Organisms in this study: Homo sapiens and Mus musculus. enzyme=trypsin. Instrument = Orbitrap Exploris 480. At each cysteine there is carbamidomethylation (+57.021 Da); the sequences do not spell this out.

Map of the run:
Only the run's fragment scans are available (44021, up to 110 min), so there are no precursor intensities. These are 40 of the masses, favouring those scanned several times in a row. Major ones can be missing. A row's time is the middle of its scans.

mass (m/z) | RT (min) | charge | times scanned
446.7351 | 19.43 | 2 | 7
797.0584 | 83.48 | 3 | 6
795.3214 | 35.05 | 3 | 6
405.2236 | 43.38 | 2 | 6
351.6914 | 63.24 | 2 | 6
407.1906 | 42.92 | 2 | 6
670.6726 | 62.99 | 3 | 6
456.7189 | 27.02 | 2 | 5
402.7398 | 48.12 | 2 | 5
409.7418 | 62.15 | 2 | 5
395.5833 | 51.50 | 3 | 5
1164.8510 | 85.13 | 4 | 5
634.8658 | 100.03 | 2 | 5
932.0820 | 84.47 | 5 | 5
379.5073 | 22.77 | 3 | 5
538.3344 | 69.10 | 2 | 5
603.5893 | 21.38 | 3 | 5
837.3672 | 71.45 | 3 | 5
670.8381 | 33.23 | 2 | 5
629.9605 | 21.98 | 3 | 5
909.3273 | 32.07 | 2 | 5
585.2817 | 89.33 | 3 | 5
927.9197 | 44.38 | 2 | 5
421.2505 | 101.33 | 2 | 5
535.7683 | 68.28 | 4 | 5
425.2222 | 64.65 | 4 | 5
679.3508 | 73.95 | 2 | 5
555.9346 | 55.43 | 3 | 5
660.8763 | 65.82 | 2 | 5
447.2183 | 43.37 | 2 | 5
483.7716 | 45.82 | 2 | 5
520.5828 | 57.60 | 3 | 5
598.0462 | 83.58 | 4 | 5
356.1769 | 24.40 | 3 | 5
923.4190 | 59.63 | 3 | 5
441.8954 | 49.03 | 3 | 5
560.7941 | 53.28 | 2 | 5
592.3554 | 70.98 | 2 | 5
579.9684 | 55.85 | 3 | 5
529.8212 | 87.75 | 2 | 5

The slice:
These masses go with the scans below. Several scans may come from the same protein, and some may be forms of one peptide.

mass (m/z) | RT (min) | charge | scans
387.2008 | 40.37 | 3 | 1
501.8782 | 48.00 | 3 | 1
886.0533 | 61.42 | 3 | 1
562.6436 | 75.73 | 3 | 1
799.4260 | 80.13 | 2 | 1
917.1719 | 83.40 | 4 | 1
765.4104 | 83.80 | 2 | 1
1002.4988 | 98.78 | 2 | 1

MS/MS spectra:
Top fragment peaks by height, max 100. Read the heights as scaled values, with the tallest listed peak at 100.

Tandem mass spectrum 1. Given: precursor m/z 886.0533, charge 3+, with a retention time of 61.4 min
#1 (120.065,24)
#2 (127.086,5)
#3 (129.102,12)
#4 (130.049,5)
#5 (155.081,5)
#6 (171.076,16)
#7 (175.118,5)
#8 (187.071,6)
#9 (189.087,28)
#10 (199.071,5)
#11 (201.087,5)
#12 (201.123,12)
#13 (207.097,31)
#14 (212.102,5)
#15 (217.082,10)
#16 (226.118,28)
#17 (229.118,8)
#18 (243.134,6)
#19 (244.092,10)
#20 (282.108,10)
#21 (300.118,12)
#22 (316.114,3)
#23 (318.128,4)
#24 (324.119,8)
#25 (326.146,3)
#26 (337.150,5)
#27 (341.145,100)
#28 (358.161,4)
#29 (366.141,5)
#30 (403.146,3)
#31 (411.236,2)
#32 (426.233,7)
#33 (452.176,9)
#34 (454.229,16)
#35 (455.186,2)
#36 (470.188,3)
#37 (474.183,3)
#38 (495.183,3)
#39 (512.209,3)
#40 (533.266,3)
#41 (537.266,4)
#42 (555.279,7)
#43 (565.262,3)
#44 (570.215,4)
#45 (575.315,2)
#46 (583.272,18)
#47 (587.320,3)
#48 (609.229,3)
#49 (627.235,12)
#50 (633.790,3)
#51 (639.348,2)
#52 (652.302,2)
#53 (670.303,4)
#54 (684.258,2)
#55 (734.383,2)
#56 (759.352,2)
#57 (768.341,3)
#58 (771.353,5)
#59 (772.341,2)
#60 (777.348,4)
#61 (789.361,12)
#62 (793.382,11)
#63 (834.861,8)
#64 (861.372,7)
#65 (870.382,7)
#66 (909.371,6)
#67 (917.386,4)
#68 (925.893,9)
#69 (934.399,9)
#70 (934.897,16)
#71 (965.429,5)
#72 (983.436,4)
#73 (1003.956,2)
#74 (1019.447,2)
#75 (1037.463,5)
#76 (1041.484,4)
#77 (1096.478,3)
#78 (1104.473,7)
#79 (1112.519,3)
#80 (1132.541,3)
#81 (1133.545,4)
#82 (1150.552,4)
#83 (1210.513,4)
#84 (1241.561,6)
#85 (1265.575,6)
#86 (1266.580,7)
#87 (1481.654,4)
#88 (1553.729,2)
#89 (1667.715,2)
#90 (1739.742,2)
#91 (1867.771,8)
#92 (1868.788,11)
Ion assignments: 341.15 internal PQD, 207.10 y2, 189.09 y2-H2O, 120.07 y1, 583.27 internal PQDLE, 454.23 internal PQDL, 934.90 b19 2+ 13C, 627.24 b7, 789.36 y7, 934.40 b19 2+, 925.89 b19-NH3 2+, 861.37 b18-NH3 2+, 1266.58 b13 13C, 1104.47 y10, 1265.58 b13, 909.37 b10, 155.08 b2, 771.35 y7-H2O, 212.10 b3, 127.09 a2, 366.14 b5-NH3, 1037.46 b11, 1150.55 b12, 570.22 internal PGGNED, 1481.65 b15, 1133.55 b12-H2O 13C, 670.30 internal PQDLES, 358.16 internal DLE, 318.13 y3-H2O, 316.11 internal EAD, 470.19 internal EPQD, 495.18 b6-NH3, 326.15 internal PGGN, 403.15 internal DSEA, 1132.54 b12-H2O, 609.23 b7-H2O, 512.21 b6, 1667.72 b17, 1019.45 b11-H2O, 455.19 internal PGGNE, 684.26 b8, 772.34 y7-NH3, 411.24 internal GPQK
Likeliest peptide: GPGGNEDGPQKLDSEADAEPQDLEST - secure, 99%
From: E3 ubiquitin-protein ligase TRIM47 (TRIM47, Q96LD4)

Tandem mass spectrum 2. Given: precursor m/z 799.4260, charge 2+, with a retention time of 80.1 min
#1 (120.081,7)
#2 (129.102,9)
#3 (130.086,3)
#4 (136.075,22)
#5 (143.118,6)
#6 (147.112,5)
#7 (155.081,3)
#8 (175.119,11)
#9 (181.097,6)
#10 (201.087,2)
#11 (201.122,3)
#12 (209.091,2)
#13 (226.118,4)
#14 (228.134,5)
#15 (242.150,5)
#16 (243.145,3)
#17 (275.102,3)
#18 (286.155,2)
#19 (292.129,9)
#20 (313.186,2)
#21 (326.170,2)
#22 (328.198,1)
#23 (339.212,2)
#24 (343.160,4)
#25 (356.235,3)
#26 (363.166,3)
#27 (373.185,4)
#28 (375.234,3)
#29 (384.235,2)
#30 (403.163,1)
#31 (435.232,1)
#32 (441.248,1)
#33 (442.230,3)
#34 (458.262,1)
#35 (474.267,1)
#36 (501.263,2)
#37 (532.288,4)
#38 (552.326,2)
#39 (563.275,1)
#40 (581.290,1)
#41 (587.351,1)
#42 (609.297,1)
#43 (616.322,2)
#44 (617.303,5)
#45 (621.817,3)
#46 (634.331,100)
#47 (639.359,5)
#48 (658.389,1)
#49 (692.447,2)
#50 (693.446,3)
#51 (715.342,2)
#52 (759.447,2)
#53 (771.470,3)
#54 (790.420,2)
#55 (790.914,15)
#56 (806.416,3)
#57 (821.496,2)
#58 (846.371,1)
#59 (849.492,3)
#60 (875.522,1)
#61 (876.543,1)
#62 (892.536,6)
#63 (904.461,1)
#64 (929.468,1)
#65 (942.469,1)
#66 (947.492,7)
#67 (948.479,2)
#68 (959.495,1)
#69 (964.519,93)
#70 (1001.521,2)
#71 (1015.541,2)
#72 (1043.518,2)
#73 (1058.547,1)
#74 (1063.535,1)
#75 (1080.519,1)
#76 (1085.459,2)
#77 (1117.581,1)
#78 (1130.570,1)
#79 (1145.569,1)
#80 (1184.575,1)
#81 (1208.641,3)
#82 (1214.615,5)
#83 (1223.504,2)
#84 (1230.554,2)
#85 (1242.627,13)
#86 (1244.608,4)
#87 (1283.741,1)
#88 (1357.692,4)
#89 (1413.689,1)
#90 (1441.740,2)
Ion assignments: 634.33 y5, 964.52 b10, 790.91 prec-NH3 2+, 175.12 y1, 120.08 immonium F, 947.49 b10-NH3, 228.13 internal GGI, 639.36 b7, 617.30 y5-NH3, 1214.62 y11, 373.19 y3-NH3, 363.17 internal FQS, 1208.64 b12, 849.49 b9, 616.32 y5-H2O, 384.24 b4, 326.17 internal PID, 552.33 b6, 790.42 prec-H2O 2+, 821.50 a9, 1441.74 y14, 959.50 y8, 581.29 internal PASPID, 942.47 y8-NH3
Likeliest peptide: RGGIPASPIDPFQSR - secure, 99%
From: E3 ubiquitin-protein ligase TRIM47 (TRIM47, Q96LD4)
Apparently also in the isolation window: NKLNDLEDALQQAK, 2+, precursor 800.42. Ions: 147.11 y1, 243.15 b2, 474.27 y4, 587.35 y5, 658.39 y6, 1015.54 y9, 1130.57 y10, 1244.61 y11, 1357.69 y12

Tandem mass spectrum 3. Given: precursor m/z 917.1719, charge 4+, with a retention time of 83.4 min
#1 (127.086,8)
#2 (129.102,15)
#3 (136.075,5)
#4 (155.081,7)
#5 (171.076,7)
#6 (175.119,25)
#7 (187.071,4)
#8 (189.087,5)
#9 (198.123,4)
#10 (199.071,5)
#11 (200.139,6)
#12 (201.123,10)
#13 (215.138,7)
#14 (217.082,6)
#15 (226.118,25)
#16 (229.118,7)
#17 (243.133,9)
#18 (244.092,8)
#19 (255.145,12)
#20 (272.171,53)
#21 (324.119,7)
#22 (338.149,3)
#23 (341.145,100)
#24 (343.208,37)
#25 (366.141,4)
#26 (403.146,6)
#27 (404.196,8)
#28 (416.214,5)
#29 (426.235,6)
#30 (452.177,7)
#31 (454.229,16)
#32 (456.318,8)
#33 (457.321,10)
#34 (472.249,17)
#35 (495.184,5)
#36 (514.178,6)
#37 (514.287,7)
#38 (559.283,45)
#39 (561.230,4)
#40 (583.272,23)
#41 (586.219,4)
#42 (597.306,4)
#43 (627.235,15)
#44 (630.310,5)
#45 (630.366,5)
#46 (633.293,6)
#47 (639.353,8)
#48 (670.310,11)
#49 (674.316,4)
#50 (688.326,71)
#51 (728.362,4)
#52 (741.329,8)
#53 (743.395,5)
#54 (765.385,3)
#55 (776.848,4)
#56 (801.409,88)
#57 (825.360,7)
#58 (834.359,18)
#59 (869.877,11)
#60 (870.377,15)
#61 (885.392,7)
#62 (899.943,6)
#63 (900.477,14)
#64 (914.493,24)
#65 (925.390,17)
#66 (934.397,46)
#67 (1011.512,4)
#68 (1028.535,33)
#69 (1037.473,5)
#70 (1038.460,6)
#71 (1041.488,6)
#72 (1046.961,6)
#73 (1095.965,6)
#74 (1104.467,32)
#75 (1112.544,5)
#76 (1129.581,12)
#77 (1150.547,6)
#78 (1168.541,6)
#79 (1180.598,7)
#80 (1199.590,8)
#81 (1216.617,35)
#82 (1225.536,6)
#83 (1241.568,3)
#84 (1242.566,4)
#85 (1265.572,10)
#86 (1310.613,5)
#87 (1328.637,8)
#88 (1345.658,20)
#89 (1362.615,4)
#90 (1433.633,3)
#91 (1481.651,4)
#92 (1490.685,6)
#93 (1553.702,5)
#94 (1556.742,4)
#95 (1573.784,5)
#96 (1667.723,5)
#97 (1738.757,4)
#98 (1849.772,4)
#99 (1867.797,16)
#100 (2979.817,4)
Against scan 1, this peptide measures about 1009.52 Da heavier. Recurring here: scan 1's b2, b7, b11, b12, b13, b15, b17 and b19 2+. Shifted by that mass: scan 1's y1 to 1129.58 (y10 here), y2 to 1216.62 (y11 here).
Ion assignments: 341.15 internal PQD, 801.41 y7, 688.33 y6, 272.17 y2, 934.40 b19 2+, 559.28 y5, 343.21 y3, 1216.62 y11, 1028.54 y9, 1104.47 b22 2+, 226.12 internal PQ, 175.12 y1, 914.49 y8, 583.27 internal PQDLE, 1345.66 y12, 834.36 b17 2+, 472.25 y4, 925.39 b19-H2O 2+, 1867.80 b19, 454.23 internal PQDL, 870.38 b18 2+ 13C, 627.24 b7, 1129.58 y10, 255.15 y2-NH3, 869.88 b18 2+, 670.31 y6-H2O, 201.12 internal LD-CO, 1265.57 b13, 243.13 internal LE, 244.09 internal NE, 741.33 b15 2+, 1199.59 y11-NH3, 1328.64 y12-NH3, 127.09 a2, 229.12 internal LD, 215.14 internal LE-CO, 155.08 b2, 171.08 internal ST-H2O, 825.36 b17-H2O 2+, 1095.97 b22-NH3 2+, 403.15 internal DSEA, 1150.55 b12, 899.94 y16 2+, 1046.96 b21 2+, 633.29 b13 2+, 217.08 internal SE, 1225.54 b24 2+, 199.07 internal SE-H2O, 1573.78 y14, 189.09 internal ST, 1037.47 b11, 416.21 internal STNL, 1667.72 b17, 495.18 b6-NH3, 187.07 internal AD, 1738.76 b18, 1481.65 b15, 366.14 b5-NH3, 198.12 internal PQ-CO, 776.85 b16 2+, 1849.77 b19-H2O, 1011.51 y9-NH3, 1556.74 y14-NH3
Likeliest peptide: GPGGNEDGPQKLDSEADAEPQDLESTNLLESEAPR - secure, 99%
From: E3 ubiquitin-protein ligase TRIM47 (TRIM47, Q96LD4)

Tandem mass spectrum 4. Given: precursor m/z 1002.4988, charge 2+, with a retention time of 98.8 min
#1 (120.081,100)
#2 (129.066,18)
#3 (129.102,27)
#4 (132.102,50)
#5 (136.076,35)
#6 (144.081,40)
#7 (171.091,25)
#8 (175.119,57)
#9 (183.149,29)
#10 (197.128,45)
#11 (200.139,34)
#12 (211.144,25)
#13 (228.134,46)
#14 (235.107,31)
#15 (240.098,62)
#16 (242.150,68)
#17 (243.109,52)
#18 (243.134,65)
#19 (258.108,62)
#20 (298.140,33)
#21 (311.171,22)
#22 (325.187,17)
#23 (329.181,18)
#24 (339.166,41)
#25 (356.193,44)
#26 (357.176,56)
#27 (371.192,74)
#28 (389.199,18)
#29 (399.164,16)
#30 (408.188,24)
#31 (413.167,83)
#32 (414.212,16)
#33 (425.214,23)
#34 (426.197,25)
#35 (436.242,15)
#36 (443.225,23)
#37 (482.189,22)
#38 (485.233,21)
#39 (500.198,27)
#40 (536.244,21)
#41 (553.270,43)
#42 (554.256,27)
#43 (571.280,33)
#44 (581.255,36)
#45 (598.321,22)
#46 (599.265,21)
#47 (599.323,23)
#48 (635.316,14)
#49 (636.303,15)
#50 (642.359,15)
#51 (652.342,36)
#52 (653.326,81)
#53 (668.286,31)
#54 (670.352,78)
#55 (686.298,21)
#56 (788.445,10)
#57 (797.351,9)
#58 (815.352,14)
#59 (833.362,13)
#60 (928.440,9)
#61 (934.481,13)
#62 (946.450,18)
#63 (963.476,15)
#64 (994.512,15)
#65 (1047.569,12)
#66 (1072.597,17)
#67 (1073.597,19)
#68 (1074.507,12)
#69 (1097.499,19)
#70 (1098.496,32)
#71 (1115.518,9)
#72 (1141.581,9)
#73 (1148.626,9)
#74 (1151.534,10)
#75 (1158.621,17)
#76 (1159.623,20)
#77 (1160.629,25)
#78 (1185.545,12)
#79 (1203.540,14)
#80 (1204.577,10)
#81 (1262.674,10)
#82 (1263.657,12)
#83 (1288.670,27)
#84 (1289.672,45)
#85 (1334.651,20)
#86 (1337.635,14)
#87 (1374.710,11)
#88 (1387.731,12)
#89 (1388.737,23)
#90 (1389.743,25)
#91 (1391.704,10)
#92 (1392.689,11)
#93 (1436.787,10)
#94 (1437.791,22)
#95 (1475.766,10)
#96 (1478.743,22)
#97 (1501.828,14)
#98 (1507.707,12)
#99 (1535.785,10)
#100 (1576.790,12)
Ion assignments: 120.08 immonium F, 413.17 internal PEAD, 653.33 b6-NH3, 670.35 b6, 371.19 y3-H2O, 243.13 y2-H2O, 243.11 b2, 132.10 y1, 356.19 b3, 553.27 b5-H2O, 339.17 b3-NH3, 652.34 b6-H2O, 571.28 b5, 298.14 internal PEA, 500.20 internal PEADS, 554.26 b5-NH3, 426.20 b4-NH3, 443.23 b4, 425.21 b4-H2O, 311.17 internal LSQ-H2O, 599.27 internal PEADSV, 1334.65 y12, 389.20 y3, 329.18 internal LSQ, 325.19 internal QVP, 642.36 a6, 1337.64 b13-H2O, 1151.53 b11-H2O
Likeliest peptide: QNLSQVPEADSVSFLQEL - probable, 90%
From: E3 ubiquitin-protein ligase TRIM47 (TRIM47, Q96LD4)

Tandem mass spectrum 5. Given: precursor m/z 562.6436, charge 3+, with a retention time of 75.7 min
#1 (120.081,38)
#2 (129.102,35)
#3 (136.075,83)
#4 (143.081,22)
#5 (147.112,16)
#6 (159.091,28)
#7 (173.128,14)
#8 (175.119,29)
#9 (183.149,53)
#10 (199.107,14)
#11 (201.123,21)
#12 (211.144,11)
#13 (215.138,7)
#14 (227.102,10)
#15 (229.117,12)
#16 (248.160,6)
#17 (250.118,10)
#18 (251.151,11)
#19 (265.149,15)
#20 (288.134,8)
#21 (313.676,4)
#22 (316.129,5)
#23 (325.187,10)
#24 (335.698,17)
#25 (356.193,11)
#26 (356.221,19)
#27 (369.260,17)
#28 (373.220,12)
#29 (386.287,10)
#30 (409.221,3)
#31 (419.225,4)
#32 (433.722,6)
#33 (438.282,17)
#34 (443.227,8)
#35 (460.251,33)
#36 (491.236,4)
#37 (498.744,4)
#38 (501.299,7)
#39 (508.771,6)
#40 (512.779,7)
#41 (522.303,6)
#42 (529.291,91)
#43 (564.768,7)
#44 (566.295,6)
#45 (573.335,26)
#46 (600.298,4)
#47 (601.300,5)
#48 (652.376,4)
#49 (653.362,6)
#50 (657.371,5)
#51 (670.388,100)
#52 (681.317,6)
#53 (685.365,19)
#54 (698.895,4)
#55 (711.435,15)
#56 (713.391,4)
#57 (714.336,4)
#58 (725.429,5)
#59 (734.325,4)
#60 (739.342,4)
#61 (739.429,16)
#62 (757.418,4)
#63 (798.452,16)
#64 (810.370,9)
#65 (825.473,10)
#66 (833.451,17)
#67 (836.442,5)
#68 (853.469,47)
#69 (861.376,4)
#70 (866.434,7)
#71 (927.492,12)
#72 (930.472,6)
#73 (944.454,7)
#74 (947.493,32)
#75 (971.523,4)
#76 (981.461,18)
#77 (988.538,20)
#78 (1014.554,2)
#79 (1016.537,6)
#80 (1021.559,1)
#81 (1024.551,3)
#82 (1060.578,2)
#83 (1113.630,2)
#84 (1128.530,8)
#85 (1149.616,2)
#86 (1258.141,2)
Ion assignments: 670.39 y6, 529.29 b4, 136.08 immonium Y, 183.15 internal PI-CO, 853.47 b7, 120.08 b2-NH3 2+, 460.25 y4, 947.49 y8, 175.12 y1, 573.34 y5, 201.12 internal LS, 988.54 a8, 369.26 b3, 833.45 y7, 335.70 y6 2+, 739.43 b6, 265.15 b4 2+, 711.44 a6, 173.13 internal LS-CO, 199.11 internal PT, 373.22 y3, 356.19 y3-NH3, 211.14 internal PI, 325.19 internal PIN, 825.47 a7, 443.23 y4-NH3, 501.30 a4, 1016.54 b8, 930.47 y8-NH3, 508.77 b8 2+, 653.36 y6-NH3, 836.44 b7-NH3, 313.68 b5 2+, 652.38 y6-H2O, 1060.58 y9
Likeliest peptide: RVLCPINYPLSPTR - secure, 99%
From: E3 ubiquitin-protein ligase TRIM47 (TRIM47, Q96LD4)
Apparently also in the isolation window: AAVEWFDGKDFQGSK, 3+, precursor 562.27. Ions: 143.08 b2, 147.11 y1, 419.23 y4, 566.30 y5, 681.32 y6, 866.43 y8, 981.46 y9, 1128.53 y10

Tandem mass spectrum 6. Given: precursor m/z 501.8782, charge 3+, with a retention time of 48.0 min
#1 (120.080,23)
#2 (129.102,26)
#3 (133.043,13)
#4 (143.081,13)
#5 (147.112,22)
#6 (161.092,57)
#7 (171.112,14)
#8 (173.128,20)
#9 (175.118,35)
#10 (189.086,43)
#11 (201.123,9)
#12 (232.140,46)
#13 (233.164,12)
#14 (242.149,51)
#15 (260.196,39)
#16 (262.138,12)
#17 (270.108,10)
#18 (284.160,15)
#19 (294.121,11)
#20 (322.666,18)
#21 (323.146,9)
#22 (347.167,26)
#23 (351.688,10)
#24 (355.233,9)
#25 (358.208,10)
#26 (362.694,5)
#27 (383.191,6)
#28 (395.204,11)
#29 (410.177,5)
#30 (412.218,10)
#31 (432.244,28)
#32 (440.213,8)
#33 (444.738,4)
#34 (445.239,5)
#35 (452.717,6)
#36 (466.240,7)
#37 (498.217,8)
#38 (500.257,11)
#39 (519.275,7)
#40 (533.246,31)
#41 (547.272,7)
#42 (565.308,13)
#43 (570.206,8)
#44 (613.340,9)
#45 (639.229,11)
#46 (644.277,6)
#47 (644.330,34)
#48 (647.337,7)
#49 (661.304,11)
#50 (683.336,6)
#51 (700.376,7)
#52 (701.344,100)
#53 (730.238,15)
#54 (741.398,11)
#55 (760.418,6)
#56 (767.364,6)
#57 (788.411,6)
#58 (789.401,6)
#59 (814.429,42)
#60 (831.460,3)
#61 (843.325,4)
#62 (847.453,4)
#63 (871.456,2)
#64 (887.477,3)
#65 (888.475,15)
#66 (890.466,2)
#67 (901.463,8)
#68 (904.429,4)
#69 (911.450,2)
Ion assignments: 232.14 y2, 175.12 y1, 533.25 y4, 347.17 y3, 730.24 b6, 133.04 immonium C(cam), 661.30 y5, 323.15 b3, 570.21 b5, 644.28 y5-NH3, 410.18 b4, 843.33 b7
Likeliest peptide: NAHSCCLQWN[Deamidated]GR - secure, 99%
From: E3 ubiquitin-protein ligase TRIM47 (TRIM47, Q96LD4)

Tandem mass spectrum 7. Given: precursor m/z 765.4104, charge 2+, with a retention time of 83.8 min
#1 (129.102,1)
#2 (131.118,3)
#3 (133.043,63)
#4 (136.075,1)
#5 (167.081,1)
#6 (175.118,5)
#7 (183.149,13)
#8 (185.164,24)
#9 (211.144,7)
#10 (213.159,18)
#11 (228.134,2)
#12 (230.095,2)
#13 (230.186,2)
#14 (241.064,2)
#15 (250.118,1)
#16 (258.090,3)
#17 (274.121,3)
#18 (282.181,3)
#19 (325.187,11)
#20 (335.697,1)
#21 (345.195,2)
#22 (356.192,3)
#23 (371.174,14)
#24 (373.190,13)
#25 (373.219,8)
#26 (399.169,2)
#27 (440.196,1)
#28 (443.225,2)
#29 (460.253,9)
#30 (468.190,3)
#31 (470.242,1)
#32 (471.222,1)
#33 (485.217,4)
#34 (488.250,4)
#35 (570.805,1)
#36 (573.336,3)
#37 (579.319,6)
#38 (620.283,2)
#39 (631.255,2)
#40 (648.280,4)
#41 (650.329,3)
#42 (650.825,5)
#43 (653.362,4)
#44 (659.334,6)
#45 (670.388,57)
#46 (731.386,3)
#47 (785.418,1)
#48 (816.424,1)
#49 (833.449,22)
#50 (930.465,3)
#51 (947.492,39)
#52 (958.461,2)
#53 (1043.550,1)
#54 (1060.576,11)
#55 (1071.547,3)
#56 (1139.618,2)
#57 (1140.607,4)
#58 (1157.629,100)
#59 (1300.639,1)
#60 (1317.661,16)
Relative to scan 5, the neutral mass is about 156.10 Da lighter. The peaks in common include that scan's y3, y4, y5, y6, y6 2+, y7, y8 and y9. Shifted by that mass: scan 5's b3 to 213.16 (b2 here), b4 to 373.19 (b3 here).
Ion assignments: 1157.63 y10, 133.04 immonium C(cam), 670.39 y6, 947.49 y8, 185.16 a2, 833.45 y7, 213.16 b2, 1317.66 y11, 371.17 internal LCP, 183.15 internal PI-CO, 373.19 b3, 1060.58 y9, 325.19 internal PIN, 460.25 y4, 373.22 y3, 211.14 internal PI, 659.33 y11 2+, 579.32 y10 2+, 175.12 y1, 650.83 y11-NH3 2+, 488.25 internal PINY, 485.22 internal CPIN, 653.36 y6-NH3, 1140.61 y10-NH3, 930.47 y8-NH3, 356.19 y3-NH3, 650.33 y11-H2O 2+, 274.12 internal LC, 258.09 internal CP, 573.34 y5, 443.23 y4-NH3, 230.10 internal CP-CO, 345.20 a3, 228.13 internal IN, 1139.62 y10-H2O, 570.81 y10-NH3 2+, 1300.64 y11-NH3, 335.70 y6 2+, 136.08 immonium Y, 470.24 b4, 1043.55 y9-NH3, 816.42 y7-NH3
Likeliest peptide: VLCPINYPLSPTR - secure, 99%
From: E3 ubiquitin-protein ligase TRIM47 (TRIM47, Q96LD4)

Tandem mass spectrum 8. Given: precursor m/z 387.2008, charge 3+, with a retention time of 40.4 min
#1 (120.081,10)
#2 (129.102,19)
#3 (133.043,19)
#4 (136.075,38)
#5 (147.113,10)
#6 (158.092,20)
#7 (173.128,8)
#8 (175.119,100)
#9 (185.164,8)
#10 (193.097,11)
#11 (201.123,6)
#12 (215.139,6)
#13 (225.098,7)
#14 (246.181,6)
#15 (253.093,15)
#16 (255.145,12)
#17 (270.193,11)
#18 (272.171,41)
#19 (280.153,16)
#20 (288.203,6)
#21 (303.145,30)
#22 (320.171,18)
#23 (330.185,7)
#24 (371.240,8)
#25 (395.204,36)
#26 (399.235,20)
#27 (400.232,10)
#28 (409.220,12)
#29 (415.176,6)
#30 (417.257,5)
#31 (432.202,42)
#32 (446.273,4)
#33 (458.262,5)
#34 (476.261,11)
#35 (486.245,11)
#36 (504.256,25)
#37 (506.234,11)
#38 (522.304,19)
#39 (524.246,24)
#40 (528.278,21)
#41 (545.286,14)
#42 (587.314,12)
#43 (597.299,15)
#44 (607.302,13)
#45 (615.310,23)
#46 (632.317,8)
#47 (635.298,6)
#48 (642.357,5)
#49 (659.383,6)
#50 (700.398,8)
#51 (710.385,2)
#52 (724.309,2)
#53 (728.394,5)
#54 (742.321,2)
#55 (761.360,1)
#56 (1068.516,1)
Ion assignments: 175.12 y1, 432.20 y3, 272.17 y2, 615.31 b5, 528.28 b4, 399.24 b3, 158.09 y1-NH3, 133.04 immonium C(cam), 597.30 b5-H2O, 545.29 y4, 255.15 y2-NH3, 587.31 a5, 270.19 b2, 700.40 a6, 173.13 internal SL-CO, 371.24 a3, 632.32 y5, 415.18 y3-NH3, 201.12 internal SL, 728.39 b6, 710.39 b6-H2O, 761.36 y6
Likeliest peptide: RLEESLCPR - secure, 99%
From: E3 ubiquitin-protein ligase TRIM47 (TRIM47, Q96LD4)
Apparently also in the isolation window: YRPSMEGYR, 3+, precursor 386.85. Ions: 320.17 b2, 395.20 y3, 504.26 b4, 524.25 y4, 635.30 b5, 742.32 y6

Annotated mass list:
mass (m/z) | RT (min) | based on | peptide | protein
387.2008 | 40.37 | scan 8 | RLEESLCPR | TRIM47
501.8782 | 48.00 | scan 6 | NAHSCCLQWN[Deamidated]GR | TRIM47
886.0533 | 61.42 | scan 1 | GPGGNEDGPQKLDSEADAEPQDLEST | TRIM47
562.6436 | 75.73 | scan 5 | RVLCPINYPLSPTR | TRIM47
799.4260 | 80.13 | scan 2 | RGGIPASPIDPFQSR | TRIM47
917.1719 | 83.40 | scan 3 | GPGGNEDGPQKLDSEADAEPQDLESTNLLESEAPR | TRIM47
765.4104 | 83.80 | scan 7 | VLCPINYPLSPTR | TRIM47
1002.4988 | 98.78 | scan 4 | QNLSQVPEADSVSFLQEL | TRIM47

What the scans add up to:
- Scans 1, 2, 3, 4, 5, 6, 7 and 8: 8 peptides of E3 ubiquitin-protein ligase TRIM47 (TRIM47, Q96LD4). These scans cover residues 176-184, 319-336, 386-420, 451-464, 516-527 and 582-596 of its 638 residues.